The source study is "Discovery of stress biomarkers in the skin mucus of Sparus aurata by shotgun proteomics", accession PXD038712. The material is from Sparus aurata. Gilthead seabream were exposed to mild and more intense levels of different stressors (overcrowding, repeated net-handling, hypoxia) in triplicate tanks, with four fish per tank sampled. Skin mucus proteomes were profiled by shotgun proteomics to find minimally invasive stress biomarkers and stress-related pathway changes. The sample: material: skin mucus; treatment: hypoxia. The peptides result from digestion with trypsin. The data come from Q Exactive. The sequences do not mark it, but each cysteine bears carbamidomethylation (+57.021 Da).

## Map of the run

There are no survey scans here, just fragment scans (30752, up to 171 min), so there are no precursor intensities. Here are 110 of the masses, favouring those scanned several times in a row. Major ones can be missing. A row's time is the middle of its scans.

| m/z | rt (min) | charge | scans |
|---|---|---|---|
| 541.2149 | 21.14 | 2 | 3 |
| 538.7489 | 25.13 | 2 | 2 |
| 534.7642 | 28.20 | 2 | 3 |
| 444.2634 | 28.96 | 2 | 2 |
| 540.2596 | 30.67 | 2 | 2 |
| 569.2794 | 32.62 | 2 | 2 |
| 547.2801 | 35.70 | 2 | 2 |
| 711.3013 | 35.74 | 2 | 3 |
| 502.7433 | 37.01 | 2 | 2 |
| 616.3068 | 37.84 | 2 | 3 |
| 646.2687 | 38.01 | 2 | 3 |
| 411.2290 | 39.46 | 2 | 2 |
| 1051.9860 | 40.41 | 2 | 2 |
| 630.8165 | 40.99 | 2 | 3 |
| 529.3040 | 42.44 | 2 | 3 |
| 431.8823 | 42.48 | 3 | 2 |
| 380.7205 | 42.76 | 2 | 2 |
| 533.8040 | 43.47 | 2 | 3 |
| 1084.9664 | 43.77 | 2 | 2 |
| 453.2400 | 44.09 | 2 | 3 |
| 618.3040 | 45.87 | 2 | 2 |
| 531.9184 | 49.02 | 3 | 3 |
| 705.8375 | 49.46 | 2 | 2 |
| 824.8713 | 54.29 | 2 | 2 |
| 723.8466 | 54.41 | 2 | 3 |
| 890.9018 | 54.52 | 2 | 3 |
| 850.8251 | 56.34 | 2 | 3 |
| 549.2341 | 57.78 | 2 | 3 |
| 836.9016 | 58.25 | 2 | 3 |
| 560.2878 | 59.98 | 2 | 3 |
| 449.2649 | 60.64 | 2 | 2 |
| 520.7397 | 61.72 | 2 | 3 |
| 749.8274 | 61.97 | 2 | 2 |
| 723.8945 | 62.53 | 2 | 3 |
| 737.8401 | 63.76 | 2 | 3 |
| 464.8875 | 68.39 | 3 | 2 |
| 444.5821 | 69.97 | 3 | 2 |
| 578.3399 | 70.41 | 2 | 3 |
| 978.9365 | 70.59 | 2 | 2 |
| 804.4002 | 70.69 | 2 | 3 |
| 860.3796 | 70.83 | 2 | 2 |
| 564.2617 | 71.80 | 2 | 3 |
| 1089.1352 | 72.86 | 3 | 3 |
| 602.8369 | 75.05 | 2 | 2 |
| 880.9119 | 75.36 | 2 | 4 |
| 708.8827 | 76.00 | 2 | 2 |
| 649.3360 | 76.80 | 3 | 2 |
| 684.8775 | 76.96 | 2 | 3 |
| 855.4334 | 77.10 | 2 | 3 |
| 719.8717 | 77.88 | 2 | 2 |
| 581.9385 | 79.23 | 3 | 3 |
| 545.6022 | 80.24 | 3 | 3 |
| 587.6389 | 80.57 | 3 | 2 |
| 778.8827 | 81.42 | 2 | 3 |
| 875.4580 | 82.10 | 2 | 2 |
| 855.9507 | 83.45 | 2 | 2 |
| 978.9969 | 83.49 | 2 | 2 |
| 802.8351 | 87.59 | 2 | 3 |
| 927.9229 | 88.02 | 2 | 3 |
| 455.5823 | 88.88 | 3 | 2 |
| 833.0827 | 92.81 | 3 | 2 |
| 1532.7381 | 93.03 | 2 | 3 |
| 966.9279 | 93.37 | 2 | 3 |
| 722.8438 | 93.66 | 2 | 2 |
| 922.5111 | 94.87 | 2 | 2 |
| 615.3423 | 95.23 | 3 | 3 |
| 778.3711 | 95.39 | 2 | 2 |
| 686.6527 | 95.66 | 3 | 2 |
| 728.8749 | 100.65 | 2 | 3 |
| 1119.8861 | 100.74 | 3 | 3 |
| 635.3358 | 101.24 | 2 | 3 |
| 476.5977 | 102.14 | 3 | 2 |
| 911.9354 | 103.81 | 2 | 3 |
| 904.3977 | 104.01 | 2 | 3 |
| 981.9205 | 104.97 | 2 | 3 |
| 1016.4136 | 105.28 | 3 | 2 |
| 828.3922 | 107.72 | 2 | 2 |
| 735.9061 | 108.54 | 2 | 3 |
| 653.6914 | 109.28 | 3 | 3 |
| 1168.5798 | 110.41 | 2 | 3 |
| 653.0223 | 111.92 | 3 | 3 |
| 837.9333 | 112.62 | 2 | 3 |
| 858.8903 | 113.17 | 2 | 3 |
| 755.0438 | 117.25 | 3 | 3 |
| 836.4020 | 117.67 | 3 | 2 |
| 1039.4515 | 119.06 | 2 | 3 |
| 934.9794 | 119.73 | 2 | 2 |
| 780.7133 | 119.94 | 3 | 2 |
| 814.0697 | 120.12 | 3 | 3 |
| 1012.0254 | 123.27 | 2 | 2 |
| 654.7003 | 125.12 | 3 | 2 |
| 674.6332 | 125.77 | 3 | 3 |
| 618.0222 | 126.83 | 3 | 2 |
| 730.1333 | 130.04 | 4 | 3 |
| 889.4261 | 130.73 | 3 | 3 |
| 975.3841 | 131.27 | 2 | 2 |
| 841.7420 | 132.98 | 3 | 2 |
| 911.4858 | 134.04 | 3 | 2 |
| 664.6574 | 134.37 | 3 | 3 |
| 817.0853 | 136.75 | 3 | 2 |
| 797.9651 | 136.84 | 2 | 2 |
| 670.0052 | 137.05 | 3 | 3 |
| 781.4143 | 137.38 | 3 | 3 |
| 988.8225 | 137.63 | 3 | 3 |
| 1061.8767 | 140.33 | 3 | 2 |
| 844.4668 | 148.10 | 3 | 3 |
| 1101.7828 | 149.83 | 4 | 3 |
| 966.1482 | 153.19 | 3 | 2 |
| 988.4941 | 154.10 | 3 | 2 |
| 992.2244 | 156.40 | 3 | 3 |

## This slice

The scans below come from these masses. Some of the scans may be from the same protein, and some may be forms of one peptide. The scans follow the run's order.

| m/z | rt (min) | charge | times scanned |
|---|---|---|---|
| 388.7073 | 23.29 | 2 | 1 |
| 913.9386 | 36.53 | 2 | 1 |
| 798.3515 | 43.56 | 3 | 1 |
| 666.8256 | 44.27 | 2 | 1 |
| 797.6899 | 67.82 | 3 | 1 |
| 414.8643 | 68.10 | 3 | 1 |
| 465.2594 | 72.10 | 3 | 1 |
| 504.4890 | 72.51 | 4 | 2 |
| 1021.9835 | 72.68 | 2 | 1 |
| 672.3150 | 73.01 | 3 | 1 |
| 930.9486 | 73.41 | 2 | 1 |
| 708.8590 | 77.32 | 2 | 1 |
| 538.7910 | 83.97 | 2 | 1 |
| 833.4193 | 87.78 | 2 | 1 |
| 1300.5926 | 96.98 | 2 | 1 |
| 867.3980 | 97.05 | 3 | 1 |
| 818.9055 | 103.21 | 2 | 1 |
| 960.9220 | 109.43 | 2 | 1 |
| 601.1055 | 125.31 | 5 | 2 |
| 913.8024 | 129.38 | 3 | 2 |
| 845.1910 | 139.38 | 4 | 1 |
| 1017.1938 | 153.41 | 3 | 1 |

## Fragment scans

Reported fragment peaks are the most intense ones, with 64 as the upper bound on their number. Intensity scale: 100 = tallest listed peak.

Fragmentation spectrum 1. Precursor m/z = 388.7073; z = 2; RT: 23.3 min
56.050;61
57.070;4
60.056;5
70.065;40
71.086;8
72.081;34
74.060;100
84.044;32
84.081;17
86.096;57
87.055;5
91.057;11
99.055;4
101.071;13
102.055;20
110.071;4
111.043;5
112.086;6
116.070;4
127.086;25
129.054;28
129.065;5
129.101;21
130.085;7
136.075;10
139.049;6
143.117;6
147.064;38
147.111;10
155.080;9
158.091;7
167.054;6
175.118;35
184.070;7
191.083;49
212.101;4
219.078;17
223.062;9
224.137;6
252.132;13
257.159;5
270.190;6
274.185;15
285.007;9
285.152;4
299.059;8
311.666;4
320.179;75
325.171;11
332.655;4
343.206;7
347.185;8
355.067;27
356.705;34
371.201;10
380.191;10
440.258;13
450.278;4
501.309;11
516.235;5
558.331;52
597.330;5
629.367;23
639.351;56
Sequence: M[Oxidation]AGINVR (prob. 0.99)
Peak identities: immonium V = 72.081 | immonium L/I = 86.096 | immonium N = 87.055 | immonium R-NH3 = 112.086 | b2-CH4SO = 155.080 | y1-NH3 = 158.091 | y1 = 175.118 | a2 = 191.083 | b3-CH4SO = 212.101 | b2 = 219.078 | y2-NH3 = 257.159 | y2 = 274.185 | internal-GIN = 285.152 | precursor-CH4SO++ = 356.705 | y3-NH3 = 371.201 | precursor-NH3++ = 380.191 | y4 = 501.309 | y5 = 558.331 | y6 = 629.367

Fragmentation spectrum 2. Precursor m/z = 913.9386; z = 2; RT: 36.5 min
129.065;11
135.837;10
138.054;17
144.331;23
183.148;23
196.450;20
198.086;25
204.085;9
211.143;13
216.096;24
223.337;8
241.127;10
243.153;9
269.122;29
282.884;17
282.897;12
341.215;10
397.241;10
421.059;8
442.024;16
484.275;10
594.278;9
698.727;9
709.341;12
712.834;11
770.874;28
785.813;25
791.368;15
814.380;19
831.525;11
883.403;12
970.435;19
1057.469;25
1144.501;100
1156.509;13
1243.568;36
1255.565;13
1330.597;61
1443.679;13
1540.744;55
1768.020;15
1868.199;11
Sequence: unassigned

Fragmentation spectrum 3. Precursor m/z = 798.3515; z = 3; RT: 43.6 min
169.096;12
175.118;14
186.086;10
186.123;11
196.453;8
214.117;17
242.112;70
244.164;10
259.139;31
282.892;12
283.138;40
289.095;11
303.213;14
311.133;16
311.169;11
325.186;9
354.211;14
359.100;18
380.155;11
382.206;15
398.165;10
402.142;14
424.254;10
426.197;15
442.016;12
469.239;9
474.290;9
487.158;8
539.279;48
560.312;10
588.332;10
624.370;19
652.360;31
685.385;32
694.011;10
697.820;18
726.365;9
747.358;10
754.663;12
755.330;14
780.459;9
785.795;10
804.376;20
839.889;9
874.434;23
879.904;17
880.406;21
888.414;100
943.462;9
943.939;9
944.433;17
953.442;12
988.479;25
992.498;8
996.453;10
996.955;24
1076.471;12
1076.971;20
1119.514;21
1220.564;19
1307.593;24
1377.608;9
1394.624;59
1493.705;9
Sequence: [Acetyl]-AQCSEPANVSSTMNGEQQERK (prob. 0.99)
Peak identities: internal-PA = 169.096 | internal-AN = 186.086 | a2 = 214.117 | b2 = 242.112 | internal-PAN = 283.138 | internal-QC = 289.095 | y2 = 303.213 | internal-PANV = 382.206 | b3 = 402.142 | internal-PANVS = 469.239 | y4 = 560.312 | y12++ = 697.820 | y13++ = 747.358 | y14++ = 804.376 | y15++ = 839.889 | y7 = 874.434 | y16-NH3++ = 879.904 | y16-NH3++ isotope = 880.406 | y16++ = 888.414 | y17-H2O++ = 943.939 | y17-NH3++ = 944.433 | y8 = 988.479 | y18++ = 996.453 | y18++ isotope = 996.955 | y19++ = 1076.471 | y19++ isotope = 1076.971 | y9 = 1119.514 | y10 = 1220.564 | y11 = 1307.593 | y12-NH3 = 1377.608 | y12 = 1394.624 | y13 = 1493.705

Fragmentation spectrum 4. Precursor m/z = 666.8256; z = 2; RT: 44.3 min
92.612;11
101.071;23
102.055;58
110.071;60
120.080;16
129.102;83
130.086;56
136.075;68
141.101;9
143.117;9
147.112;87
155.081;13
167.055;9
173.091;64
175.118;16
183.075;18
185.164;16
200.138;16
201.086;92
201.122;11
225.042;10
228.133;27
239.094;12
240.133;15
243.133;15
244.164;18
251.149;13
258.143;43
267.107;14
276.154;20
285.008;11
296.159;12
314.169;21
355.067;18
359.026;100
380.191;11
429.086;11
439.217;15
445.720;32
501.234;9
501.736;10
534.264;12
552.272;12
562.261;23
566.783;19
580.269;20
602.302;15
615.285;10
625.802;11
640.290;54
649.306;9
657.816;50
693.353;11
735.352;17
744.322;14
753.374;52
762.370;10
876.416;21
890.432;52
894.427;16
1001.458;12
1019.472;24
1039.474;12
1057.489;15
Sequence: EALEHLSNYEK (prob. 0.99)
Peak identities: a1 = 102.055 | immonium H = 110.071 | y1-H2O = 129.102 | y1-NH3 = 130.086 | immonium Y = 136.075 | y1 = 147.112 | a2 = 173.091 | b2-H2O = 183.075 | b2 = 201.086 | internal-LS = 201.122 | internal-LE = 243.133 | internal-HL = 251.149 | y2-H2O = 258.143 | internal-EH = 267.107 | y2 = 276.154 | b3-H2O = 296.159 | b3 = 314.169 | internal-LEH = 380.191 | y3 = 439.217 | y7++ = 445.720 | y8-H2O++ = 501.234 | y8-H2O++ isotope = 501.736 | a5 = 552.272 | b5-H2O = 562.261 | y9++ = 566.783 | b5 = 580.269 | y10++ = 602.302 | y5 = 640.290 | precursor-H2O++ = 657.816 | b6 = 693.353 | y6 = 753.374 | b7-H2O = 762.370 | b8-H2O = 876.416 | y7 = 890.432 | b8 = 894.427 | y8-H2O = 1001.458 | y8 = 1019.472 | b9-H2O = 1039.474 | b9 = 1057.489

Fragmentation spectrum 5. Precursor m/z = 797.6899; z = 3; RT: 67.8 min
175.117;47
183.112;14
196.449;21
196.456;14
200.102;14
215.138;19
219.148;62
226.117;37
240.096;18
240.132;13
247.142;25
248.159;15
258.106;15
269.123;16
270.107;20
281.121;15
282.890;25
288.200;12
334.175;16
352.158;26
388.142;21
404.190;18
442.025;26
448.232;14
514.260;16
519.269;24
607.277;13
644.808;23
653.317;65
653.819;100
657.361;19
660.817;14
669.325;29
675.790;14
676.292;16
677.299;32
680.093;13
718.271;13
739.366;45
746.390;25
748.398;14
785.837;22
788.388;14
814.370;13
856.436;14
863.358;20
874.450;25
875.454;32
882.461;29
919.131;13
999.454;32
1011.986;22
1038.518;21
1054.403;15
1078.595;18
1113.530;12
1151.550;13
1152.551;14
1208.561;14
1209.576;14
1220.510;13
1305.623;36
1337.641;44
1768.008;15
Sequence: FVSNADMSSDPQLMEPQHETK (prob. 0.90)
Peak identities: a2 = 219.148 | b2 = 247.142 | y2 = 248.159 | b3 = 334.175 | internal-SNAD = 388.142 | y4 = 514.260 | y11-NH3++ = 660.817 | y11++ = 669.325 | y6 = 739.366 | y8 = 999.454 | b10 = 1054.403 | y11 = 1337.641

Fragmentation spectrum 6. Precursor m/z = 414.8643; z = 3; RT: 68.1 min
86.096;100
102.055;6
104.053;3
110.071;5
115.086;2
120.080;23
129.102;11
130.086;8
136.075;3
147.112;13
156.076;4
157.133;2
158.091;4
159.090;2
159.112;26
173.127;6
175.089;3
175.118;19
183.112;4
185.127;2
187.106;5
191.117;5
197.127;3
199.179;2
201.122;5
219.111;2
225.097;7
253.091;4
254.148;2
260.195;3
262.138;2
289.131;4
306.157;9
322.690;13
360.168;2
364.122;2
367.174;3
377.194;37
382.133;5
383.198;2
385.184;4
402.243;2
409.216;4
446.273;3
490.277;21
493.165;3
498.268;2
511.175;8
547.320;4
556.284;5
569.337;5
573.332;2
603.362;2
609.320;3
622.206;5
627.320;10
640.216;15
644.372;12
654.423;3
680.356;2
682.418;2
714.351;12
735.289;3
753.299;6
Sequence: unknown

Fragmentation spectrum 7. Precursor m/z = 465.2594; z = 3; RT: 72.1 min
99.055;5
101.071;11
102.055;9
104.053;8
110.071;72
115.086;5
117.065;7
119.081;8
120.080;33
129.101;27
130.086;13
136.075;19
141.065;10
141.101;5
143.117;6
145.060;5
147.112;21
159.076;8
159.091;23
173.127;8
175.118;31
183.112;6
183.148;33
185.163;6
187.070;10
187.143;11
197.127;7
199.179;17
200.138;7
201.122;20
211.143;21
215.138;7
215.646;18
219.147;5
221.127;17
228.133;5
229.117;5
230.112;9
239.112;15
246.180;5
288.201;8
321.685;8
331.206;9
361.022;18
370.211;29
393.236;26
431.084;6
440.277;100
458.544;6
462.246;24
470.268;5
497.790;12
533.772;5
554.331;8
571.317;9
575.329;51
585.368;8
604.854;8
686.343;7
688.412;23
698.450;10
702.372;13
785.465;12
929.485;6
Sequence: LLTHNMLTSHVK (prob. 0.98)
Peak identities: immonium M = 104.053 | immonium H = 110.071 | y1-H2O = 129.101 | y1-NH3 = 130.086 | y1 = 147.112 | a2 = 199.179 | y2 = 246.180 | y4 = 470.268 | y9++ = 533.772 | y5 = 571.317 | y8 = 929.485

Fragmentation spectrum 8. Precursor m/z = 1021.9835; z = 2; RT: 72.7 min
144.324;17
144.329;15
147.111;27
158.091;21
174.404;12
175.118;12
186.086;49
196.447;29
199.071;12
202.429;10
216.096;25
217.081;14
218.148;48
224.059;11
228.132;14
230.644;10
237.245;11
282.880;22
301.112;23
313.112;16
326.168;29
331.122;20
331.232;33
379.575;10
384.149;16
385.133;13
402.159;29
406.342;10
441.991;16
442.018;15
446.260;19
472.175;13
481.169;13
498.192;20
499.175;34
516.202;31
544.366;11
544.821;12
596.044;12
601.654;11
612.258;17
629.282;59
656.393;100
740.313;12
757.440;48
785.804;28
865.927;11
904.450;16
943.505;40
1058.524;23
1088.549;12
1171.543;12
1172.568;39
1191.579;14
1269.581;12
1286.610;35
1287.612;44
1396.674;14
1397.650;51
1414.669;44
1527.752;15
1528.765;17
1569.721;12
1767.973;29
Sequence: NADTNIQNNDGETPLDIAK (prob. 0.99)
Peak identities: y1 = 147.111 | a2 = 158.091 | b2 = 186.086 | internal-DT-H2O = 199.071 | internal-TN = 216.096 | internal-DT = 217.081 | y2 = 218.148 | internal-NI = 228.132 | b3 = 301.112 | internal-DTN-H2O = 313.112 | internal-PLD = 326.168 | internal-DTN = 331.122 | y3 = 331.232 | b4-H2O = 384.149 | b4-NH3 = 385.133 | b4 = 402.159 | y4 = 446.260 | internal-QNND = 472.175 | b5-H2O = 498.192 | b5-NH3 = 499.175 | b5 = 516.202 | b6-NH3 = 612.258 | b6 = 629.282 | y6 = 656.393 | b7-NH3 = 740.313 | y7 = 757.440 | y9 = 943.505 | y10 = 1058.524 | y11 = 1172.568 | y12-NH3 = 1269.581 | y12 = 1286.610 | y12 isotope = 1287.612 | y13-NH3 = 1397.650 | y13 = 1414.669 | y14 = 1527.752 | y14 isotope = 1528.765

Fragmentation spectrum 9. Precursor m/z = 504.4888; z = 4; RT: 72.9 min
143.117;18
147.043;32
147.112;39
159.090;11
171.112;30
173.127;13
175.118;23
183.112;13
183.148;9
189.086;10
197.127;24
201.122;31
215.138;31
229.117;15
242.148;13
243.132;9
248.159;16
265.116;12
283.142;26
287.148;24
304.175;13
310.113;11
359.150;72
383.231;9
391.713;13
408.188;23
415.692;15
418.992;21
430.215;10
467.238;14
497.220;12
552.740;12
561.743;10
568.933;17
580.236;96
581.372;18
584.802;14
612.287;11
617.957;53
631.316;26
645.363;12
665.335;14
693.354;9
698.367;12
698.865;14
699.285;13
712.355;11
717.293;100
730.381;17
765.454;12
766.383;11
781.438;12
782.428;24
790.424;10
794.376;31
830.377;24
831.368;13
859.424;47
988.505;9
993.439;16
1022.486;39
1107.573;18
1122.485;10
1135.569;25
Sequence: YFRPTEVEYLHGDCTK (prob. 0.99)
Peak identities: y1 = 147.112 | internal-EV-CO = 201.122 | internal-EV = 229.117 | y2 = 248.159 | a2 = 283.142 | internal-FR = 304.175 | internal-HGD = 310.113 | y6++ = 359.150 | y3 = 408.188 | y7++ = 415.692 | b3 = 467.238 | y8++ = 497.220 | y9-H2O++ = 552.740 | y9++ = 561.743 | y14+++ = 568.933 | y5 = 580.236 | y15+++ = 617.957 | b5 = 665.335 | y6-H2O = 699.285 | y6 = 717.293 | a6 = 766.383 | b6 = 794.376 | y7 = 830.377 | y8 = 993.439 | b8 = 1022.486 | y9 = 1122.485

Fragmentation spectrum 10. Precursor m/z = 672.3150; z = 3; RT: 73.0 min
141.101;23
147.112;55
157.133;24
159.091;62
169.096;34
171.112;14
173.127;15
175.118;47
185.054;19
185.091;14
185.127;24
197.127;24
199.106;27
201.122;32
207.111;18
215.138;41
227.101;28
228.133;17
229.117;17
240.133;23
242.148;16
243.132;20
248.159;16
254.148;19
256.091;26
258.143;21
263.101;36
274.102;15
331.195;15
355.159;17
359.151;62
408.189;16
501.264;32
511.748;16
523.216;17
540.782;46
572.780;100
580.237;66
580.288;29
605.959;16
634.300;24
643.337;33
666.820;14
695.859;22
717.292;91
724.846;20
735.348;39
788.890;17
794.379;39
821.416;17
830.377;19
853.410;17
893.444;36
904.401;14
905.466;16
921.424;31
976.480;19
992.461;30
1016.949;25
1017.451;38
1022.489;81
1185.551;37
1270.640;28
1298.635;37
The same neutral mass as scan 9, at another charge and at about the same time. Shared peaks include that scan's b8, y1, y2, y3, y5, y6, y6++ and y7.
Sequence: YFRPTEVEYLHGDCTK (prob. 0.99)
Peak identities: y1 = 147.112 | y2 = 248.159 | y6++ = 359.151 | y3 = 408.189 | b8++ = 511.748 | y4 = 523.216 | y5 = 580.237 | y6 = 717.292 | b6 = 794.379 | y7 = 830.377 | b7 = 893.444 | b8 = 1022.489 | b9 = 1185.551 | a10 = 1270.640 | b10 = 1298.635

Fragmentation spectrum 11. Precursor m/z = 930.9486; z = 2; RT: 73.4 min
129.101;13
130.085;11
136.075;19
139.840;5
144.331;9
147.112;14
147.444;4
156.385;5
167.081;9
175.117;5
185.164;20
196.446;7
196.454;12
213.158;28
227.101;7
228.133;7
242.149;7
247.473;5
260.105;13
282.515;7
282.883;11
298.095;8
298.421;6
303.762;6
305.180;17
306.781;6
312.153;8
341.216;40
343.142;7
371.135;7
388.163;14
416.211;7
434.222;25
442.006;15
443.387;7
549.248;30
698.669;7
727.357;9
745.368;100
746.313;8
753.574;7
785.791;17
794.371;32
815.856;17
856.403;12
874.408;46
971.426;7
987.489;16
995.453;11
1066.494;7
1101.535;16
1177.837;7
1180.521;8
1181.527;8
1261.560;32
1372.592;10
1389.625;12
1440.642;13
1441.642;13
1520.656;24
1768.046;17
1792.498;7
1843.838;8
Sequence: VLQMQCNIEPVDEGTK (prob. 0.99)
Peak identities: y1-H2O = 129.101 | y1-NH3 = 130.085 | y1 = 147.112 | a2 = 185.164 | b2 = 213.158 | internal-EP = 227.101 | internal-NI = 228.133 | internal-LQ = 242.149 | internal-QM = 260.105 | y3 = 305.180 | internal-PVD = 312.153 | b3 = 341.216 | internal-QMQ = 388.163 | y4-H2O = 416.211 | y4 = 434.222 | y5 = 549.248 | y7-H2O = 727.357 | y7 = 745.368 | y14-H2O++ = 815.856 | y8-H2O = 856.403 | y8 = 874.408 | y9 = 987.489 | y10 = 1101.535 | y11 = 1261.560 | y12-NH3 = 1372.592 | y12 = 1389.625 | y13 = 1520.656

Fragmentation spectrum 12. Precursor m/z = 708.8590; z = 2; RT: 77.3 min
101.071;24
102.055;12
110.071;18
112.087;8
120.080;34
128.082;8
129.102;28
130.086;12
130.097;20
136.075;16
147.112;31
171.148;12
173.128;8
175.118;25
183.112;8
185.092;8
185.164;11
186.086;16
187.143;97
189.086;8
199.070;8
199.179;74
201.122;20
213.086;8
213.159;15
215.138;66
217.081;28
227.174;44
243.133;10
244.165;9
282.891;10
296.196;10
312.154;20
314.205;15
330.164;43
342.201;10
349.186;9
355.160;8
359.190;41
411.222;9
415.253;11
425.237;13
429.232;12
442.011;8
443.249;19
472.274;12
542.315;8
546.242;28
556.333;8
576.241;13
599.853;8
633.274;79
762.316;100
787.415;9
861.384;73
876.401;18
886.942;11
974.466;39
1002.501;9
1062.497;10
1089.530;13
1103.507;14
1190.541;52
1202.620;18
Sequence: LLSELVESPNCR (prob. 0.99)
Peak identities: immonium E = 102.055 | immonium R-NH3 = 112.087 | internal-LS-CO = 173.128 | y1 = 175.118 | internal-LS-H2O = 183.112 | internal-SP = 185.092 | internal-LV-CO = 185.164 | internal-SE-CO = 189.086 | internal-SE-H2O = 199.070 | a2 = 199.179 | internal-LS = 201.122 | internal-LV = 213.159 | internal-SE = 217.081 | b2 = 227.174 | internal-EL = 243.133 | b3-H2O = 296.196 | internal-LSE-H2O = 312.154 | b3 = 314.205 | internal-LSE = 330.164 | internal-ELV = 342.201 | b4-H2O = 425.237 | internal-SELV = 429.232 | b4 = 443.249 | y4 = 546.242 | b5 = 556.333 | y5 = 633.274 | y6 = 762.316 | y7 = 861.384 | y8 = 974.466 | y9 = 1103.507 | y10 = 1190.541
Likely co-fragmented peptide: TILSSQTVDIPDK, 2+, precursor 708.88. Ions: y1 = 147.112 | b2 = 215.138 | y3 = 359.190 | b4 = 415.253 | y4 = 472.274 | y7 = 787.415 | y9 = 1002.501 | y10 = 1089.530 | y11 = 1202.620

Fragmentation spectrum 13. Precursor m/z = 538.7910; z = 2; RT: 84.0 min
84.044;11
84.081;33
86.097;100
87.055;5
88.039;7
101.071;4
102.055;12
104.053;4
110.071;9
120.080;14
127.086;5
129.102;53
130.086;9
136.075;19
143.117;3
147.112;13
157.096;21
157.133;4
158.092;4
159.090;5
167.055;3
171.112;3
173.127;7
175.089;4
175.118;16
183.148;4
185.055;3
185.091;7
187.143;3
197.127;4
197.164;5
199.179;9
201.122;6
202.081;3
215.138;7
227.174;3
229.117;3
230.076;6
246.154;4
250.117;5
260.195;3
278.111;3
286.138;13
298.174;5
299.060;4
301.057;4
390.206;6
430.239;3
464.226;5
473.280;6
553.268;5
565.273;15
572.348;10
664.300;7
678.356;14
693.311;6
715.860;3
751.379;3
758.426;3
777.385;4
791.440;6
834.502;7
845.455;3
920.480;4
Sequence: GVEILTAMSR (prob. 0.99)
Peak identities: immonium E-H2O = 84.044 | immonium L/I = 86.097 | immonium E = 102.055 | immonium M = 104.053 | a2 = 129.102 | b2 = 157.096 | y1-NH3 = 158.092 | y1 = 175.118 | internal-LT-CO = 187.143 | internal-LT-H2O = 197.127 | internal-IL-CO = 199.179 | internal-VE-CO = 201.122 | internal-LT = 215.138 | internal-IL = 227.174 | internal-VE = 229.117 | b3 = 286.138 | y4 = 464.226 | y5 = 565.273 | y6 = 678.356 | y7 = 791.440 | y8 = 920.480

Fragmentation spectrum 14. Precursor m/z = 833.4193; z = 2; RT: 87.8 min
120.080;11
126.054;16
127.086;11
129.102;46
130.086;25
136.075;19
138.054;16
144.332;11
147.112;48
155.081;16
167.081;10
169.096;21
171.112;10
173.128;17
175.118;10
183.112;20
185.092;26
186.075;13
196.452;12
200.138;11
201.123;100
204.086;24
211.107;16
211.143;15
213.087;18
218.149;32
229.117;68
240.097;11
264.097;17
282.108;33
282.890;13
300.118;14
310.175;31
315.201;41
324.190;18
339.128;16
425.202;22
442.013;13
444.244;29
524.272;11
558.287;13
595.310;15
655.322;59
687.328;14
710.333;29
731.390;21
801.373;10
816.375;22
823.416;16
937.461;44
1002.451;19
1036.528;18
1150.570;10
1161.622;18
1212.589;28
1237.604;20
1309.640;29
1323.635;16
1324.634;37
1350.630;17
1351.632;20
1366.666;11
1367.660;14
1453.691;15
Sequence: EVLSSNVNIDAVDYK (prob. 0.99)
Peak identities: y1-H2O = 129.102 | y1-NH3 = 130.086 | immonium Y = 136.075 | y1 = 147.112 | a2 = 201.123 | b2-H2O = 211.107 | b2 = 229.117 | y2 = 310.175 | b3-H2O = 324.190 | y3 = 425.202 | y4 = 524.272 | y5 = 595.310 | y6 = 710.333 | y7 = 823.416 | y8 = 937.461 | y9 = 1036.528 | y10 = 1150.570 | y11 = 1237.604 | y12 = 1324.634

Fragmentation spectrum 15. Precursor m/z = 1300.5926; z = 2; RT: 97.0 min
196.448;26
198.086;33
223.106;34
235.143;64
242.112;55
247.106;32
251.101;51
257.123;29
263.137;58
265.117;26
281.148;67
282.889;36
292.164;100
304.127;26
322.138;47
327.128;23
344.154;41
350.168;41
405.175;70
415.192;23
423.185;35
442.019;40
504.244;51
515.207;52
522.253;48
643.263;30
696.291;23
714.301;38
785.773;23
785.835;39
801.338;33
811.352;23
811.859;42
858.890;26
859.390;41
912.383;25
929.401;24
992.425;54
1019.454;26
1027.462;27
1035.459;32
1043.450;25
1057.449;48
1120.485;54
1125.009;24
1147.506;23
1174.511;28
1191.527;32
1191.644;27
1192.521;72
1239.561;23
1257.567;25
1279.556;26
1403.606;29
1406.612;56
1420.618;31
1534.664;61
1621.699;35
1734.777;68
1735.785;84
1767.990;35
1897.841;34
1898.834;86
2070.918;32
Sequence: GEYKPSGSADQASQQSLYTASYVY (prob. 0.90)
Peak identities: internal-PSG = 242.112 | y2-H2O = 263.137 | y2 = 281.148 | a3 = 322.138 | internal-SQQ = 344.154 | internal-SYV = 350.168 | internal-QASQ = 415.192 | internal-YTAS = 423.185 | internal-PSGSAD = 515.207 | b16++ = 811.352 | b16++ isotope = 811.859 | b17-H2O++ = 858.890 | b9-H2O = 859.390 | b10 = 992.425 | b20++ = 1035.459 | b11 = 1120.485 | b12 = 1191.527 | b14 = 1406.612 | b15 = 1534.664 | b16 = 1621.699 | b17 = 1734.777 | b17 isotope = 1735.785 | b18 = 1897.841

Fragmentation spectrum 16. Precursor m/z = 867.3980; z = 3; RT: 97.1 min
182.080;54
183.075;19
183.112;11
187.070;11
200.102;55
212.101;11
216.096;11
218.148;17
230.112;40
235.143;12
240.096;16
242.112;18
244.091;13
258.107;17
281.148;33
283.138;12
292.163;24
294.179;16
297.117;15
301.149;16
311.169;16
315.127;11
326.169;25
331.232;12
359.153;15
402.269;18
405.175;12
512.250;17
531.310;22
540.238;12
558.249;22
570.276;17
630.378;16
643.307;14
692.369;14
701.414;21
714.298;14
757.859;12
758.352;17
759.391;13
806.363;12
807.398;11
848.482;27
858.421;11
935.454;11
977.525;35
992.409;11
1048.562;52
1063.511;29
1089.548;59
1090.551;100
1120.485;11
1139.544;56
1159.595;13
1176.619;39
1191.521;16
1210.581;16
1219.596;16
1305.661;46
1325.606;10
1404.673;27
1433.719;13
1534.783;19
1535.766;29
The same neutral mass as scan 15, at another charge and at about the same time. The peaks in common include that scan's b11, b12 and y2.
Sequence: GEYKPSGSADQASQQSLYTASYVY (prob. 0.90)
Peak identities: y1 = 182.080 | b2 = 187.070 | y2 = 281.148 | b5-NH3 = 558.249 | b8 = 806.363 | b11 = 1120.485 | b12 = 1191.521

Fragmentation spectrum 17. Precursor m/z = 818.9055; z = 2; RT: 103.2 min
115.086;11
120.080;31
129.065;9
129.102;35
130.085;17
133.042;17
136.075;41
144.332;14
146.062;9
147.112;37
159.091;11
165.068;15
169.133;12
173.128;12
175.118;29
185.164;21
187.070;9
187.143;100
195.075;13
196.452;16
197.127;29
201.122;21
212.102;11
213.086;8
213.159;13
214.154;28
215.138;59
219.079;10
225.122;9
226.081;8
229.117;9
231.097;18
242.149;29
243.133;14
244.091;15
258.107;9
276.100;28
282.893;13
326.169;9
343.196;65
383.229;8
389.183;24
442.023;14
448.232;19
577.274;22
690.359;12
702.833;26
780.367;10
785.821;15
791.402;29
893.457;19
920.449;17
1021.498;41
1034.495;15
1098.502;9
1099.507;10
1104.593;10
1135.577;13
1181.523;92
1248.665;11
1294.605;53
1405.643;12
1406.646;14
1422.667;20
Sequence: TIQICTETLECLR (prob. 0.99)
Peak identities: immonium C(cam) = 133.042 | y1 = 175.118 | a2 = 187.143 | b2-H2O = 197.127 | internal-TE-H2O = 213.086 | internal-IQ-CO = 214.154 | b2 = 215.138 | internal-LE-H2O = 225.122 | internal-TE = 231.097 | internal-IQ = 242.149 | internal-LE = 243.133 | b3-NH3 = 326.169 | b3 = 343.196 | y3 = 448.232 | y4 = 577.274 | y5 = 690.359 | y11-H2O++ = 702.833 | y6 = 791.402 | y7 = 920.449 | y8 = 1021.498 | y9 = 1181.523 | y10 = 1294.605 | y11-NH3 = 1405.643 | y11-NH3 isotope = 1406.646 | y11 = 1422.667

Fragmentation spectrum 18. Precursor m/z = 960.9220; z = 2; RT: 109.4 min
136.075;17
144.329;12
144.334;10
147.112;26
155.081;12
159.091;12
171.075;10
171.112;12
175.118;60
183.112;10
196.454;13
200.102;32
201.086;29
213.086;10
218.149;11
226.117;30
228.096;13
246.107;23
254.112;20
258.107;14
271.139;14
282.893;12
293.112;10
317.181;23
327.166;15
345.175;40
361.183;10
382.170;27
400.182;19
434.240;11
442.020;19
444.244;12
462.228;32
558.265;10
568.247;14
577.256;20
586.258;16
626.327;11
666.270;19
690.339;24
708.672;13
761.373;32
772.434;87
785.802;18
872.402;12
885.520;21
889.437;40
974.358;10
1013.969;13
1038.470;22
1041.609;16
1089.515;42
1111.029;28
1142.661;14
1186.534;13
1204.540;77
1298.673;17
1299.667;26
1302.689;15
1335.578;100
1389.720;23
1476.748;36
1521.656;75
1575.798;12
Sequence: EAAQWMDEAQALDTADR (prob. 0.99)
Peak identities: immonium W = 159.091 | y1 = 175.118 | internal-AQ = 200.102 | b2 = 201.086 | b3-H2O = 254.112 | internal-AAQ = 271.139 | y3 = 361.183 | b4-H2O = 382.170 | b4 = 400.182 | y4 = 462.228 | a5 = 558.265 | b5-H2O = 568.247 | y5 = 577.256 | b5 = 586.258 | y6 = 690.339 | y7 = 761.373 | y8-NH3 = 872.402 | y8 = 889.437 | y10 = 1089.515 | y11-H2O = 1186.534 | y11 = 1204.540 | y12 = 1335.578 | y13 = 1521.656
Likely co-fragmented peptide: TSGVVSSCTGVLPQLGMVK, 2+, precursor 960.50. Ions: y1 = 147.112 | b3 = 246.107 | b4 = 345.175 | y4 = 434.240 | b5 = 444.244 | y7 = 772.434 | y8 = 885.520 | y10 = 1041.609 | y11 = 1142.661 | y12 = 1302.689 | y13 = 1389.720 | y14 = 1476.748

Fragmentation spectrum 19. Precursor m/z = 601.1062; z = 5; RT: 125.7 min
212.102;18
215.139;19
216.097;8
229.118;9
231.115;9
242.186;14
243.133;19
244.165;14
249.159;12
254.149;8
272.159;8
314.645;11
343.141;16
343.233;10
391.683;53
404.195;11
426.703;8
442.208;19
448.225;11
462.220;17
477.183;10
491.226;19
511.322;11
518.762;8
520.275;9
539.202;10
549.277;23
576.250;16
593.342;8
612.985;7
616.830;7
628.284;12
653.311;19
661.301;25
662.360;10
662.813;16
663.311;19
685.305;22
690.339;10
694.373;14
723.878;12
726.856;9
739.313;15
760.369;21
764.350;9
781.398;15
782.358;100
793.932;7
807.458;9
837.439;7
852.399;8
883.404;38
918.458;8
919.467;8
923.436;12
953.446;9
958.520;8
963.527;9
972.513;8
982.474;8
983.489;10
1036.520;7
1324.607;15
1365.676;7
Sequence: ALSDHHVYLEGTLLKPNMVTPGHSCPK (prob. 0.99)
Peak identities: internal-PN = 212.102 | internal-TL = 215.139 | internal-MV = 231.115 | internal-LK = 242.186 | internal-LE = 243.133 | y2 = 244.165 | b3-H2O = 254.149 | b3 = 272.159 | y5++ = 314.645 | internal-PNM = 343.141 | y7++ = 391.683 | y3 = 404.195 | y8++ = 442.208 | b8++ = 462.220 | internal-SDHH = 477.183 | y4 = 491.226 | b9++ = 518.762 | internal-PGHSC = 539.202 | y17+++ = 612.985 | y5 = 628.284 | b12-H2O++ = 653.311 | b6 = 661.301 | y12++ = 662.813 | y12++ isotope = 663.311 | y6 = 685.305 | y13++ = 726.856 | b7 = 760.369 | y7-H2O = 764.350 | y7 = 782.358 | y8 = 883.404 | b8 = 923.436 | y9 = 982.474 | y18++ = 983.489 | b9 = 1036.520 | y12 = 1324.607 | y24++ = 1365.676

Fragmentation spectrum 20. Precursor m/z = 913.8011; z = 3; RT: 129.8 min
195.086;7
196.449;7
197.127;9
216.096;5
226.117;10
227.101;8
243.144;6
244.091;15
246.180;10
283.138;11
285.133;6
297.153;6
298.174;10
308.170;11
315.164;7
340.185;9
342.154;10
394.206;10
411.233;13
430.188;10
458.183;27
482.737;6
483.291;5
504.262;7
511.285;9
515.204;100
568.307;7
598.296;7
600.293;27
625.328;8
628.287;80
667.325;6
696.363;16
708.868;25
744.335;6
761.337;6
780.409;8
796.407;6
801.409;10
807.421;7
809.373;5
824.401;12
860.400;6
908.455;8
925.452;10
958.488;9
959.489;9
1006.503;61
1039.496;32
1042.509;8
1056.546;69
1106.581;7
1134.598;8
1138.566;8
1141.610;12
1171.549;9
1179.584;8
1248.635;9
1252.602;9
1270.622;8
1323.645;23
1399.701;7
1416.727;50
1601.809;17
Sequence: [Acetyl]-MFHGIPVTGGVGGAPANKPELYEEVK (prob. 0.99)
Peak identities: internal-HG = 195.086 | internal-PV = 197.127 | internal-TGG = 216.096 | internal-GAP = 226.117 | internal-PE = 227.101 | internal-NK = 243.144 | y2 = 246.180 | internal-PAN = 283.138 | internal-FH = 285.133 | internal-GAPA = 297.153 | internal-PVT = 298.174 | internal-HGI = 308.170 | internal-VTGG = 315.164 | internal-PEL = 340.185 | internal-FHG = 342.154 | internal-PANK = 411.233 | a3 = 430.188 | b3 = 458.183 | b9-H2O++ = 482.737 | y4 = 504.262 | internal-PVTGGV = 511.285 | b4 = 515.204 | b12++ = 598.296 | a5 = 600.293 | b5 = 628.287 | y5 = 667.325 | y12++ = 708.868 | y6 = 780.409 | a7 = 796.407 | y15++ = 801.409 | b7 = 824.401 | b8 = 925.452 | y19++ = 958.488 | y8 = 1006.503 | b10 = 1039.496 | y21++ = 1056.546 | y9 = 1134.598 | b11 = 1138.566 | y10 = 1248.635 | b13 = 1252.602 | b14 = 1323.645 | y12-NH3 = 1399.701 | y12 = 1416.727 | y15 = 1601.809

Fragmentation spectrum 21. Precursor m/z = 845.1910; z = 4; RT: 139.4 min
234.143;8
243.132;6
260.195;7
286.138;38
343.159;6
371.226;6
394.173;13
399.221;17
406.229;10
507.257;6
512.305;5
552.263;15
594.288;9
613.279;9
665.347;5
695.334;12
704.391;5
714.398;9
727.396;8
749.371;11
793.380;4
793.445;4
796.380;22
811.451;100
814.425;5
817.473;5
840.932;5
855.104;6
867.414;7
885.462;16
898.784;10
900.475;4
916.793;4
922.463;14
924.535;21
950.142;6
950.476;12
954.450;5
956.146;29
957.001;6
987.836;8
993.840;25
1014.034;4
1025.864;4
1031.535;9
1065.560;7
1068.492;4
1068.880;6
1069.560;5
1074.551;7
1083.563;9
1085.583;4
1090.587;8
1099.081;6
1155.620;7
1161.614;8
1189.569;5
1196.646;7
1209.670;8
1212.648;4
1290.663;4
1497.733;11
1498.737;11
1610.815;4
Sequence: GVEILTAMSRPVQLSDRETLLNSATTSLCSK (prob. 0.99)
Peak identities: y2 = 234.143 | internal-EI = 243.132 | b3 = 286.138 | a4 = 371.226 | y3 = 394.173 | b4 = 399.221 | y4 = 507.257 | b5 = 512.305 | y5 = 594.288 | y6 = 695.334 | y7 = 796.380 | y15++ = 840.932 | y23+++ = 855.104 | y8 = 867.414 | y24+++ = 898.784 | y25+++ = 922.463 | y9 = 954.450 | y26+++ = 956.146 | y27+++ = 993.840 | y28+++ = 1031.535 | y10 = 1068.492 | y29+++ = 1074.551 | b20++ = 1099.081 | b11 = 1155.620 | b22++ = 1212.648

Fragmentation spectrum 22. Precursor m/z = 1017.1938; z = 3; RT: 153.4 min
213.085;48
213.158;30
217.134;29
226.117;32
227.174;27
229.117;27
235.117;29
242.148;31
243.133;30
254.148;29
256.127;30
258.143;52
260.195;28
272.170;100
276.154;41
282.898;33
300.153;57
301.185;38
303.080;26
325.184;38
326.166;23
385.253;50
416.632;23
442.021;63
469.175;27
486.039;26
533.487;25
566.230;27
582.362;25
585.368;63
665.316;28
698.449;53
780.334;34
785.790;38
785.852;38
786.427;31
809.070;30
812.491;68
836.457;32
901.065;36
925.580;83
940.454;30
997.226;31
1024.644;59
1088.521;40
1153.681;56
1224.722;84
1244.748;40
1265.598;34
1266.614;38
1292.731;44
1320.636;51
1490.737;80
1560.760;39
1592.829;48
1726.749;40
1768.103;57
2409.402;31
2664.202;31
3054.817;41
Sequence: ALDMGLPHEAMVDMTGGVAEVLNISLLPR (prob. 0.90)
Peak identities: y2 = 272.170 | b3 = 300.153 | y3 = 385.253 | y5 = 585.368 | y6 = 698.449 | y7 = 812.491 | y8 = 925.580 | y9 = 1024.644 | y10 = 1153.681 | y11 = 1224.722 | b12 = 1265.598 | b17 = 1726.749

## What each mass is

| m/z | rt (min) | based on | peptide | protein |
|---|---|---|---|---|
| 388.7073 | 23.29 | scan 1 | M[Oxidation]AGINVR | CCT4 |
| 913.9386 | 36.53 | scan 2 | no label | - |
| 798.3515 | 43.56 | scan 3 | [Acetyl]-AQCSEPANVSSTMNGEQQERK | GMDS |
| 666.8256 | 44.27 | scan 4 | EALEHLSNYEK | NAA15 |
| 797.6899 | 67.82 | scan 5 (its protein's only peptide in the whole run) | FVSNADMSSDPQLMEPQHETK | Arrestin C-terminal-like domain-containing protein (A0A671TEW5) (rests on one peptide) |
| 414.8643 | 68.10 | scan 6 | no label | - |
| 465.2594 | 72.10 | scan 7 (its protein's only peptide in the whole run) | LLTHNMLTSHVK | TRMT112 (rests on one peptide) |
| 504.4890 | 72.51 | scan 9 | YFRPTEVEYLHGDCTK | GMDS |
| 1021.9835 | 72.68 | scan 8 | NADTNIQNNDGETPLDIAK | ANKRD22 |
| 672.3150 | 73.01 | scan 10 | YFRPTEVEYLHGDCTK | GMDS |
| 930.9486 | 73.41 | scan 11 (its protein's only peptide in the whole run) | VLQMQCNIEPVDEGTK | NRBP1 (rests on one peptide) |
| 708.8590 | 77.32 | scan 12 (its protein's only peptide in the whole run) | LLSELVESPNCR | NACHT domain-containing protein (A0A671WHN9) (rests on one peptide) |
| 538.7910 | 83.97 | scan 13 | GVEILTAMSR | CCT4 |
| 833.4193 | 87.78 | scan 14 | EVLSSNVNIDAVDYK | ANKRD22 |
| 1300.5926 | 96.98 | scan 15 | GEYKPSGSADQASQQSLYTASYVY | aldob |
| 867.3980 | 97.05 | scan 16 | GEYKPSGSADQASQQSLYTASYVY | aldob |
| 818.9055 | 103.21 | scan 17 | TIQICTETLECLR | NAA15 |
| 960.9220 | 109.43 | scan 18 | EAAQWMDEAQALDTADR | NAA15 |
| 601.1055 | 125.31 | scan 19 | ALSDHHVYLEGTLLKPNMVTPGHSCPK | aldob |
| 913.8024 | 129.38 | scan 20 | [Acetyl]-MFHGIPVTGGVGGAPANKPELYEEVK | VPS28 |
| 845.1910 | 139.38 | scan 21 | GVEILTAMSRPVQLSDRETLLNSATTSLCSK | CCT4 |
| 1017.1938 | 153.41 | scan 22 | ALDMGLPHEAMVDMTGGVAEVLNISLLPR | Zgc:85932 (A0A671WES0) |

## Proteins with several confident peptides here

- Scans 1, 13 and 21: 3 peptides of T-complex protein 1 subunit delta (CCT4, A0A671TEU4). These scans cover residues 146-176 and 492-498 of its 541 residues.
- Scans 3, 9 and 10: 2 peptides of GDP-mannose 4,6 dehydratase (GMDS, A0A671VVN5). These scans cover residues 2-22 and 321-336 of its 370 residues.
- Scans 4, 17 and 18: 3 peptides of N-alpha-acetyltransferase 15, NatA auxiliary subunit (NAA15, A0A671YUL9). These scans cover residues 246-256, 464-480 and 835-847 of its 902 residues.
- Scans 8 and 14: 2 peptides of Ankyrin repeat domain 22 (ANKRD22, A0A671XG17). These scans cover residues 120-134 and 158-176 of its 191 residues.
- Scans 15, 16 and 19: 2 peptides of Fructose-bisphosphate aldolase B (aldob, P53447). These scans cover residues 216-242 and 341-364 of its 364 residues.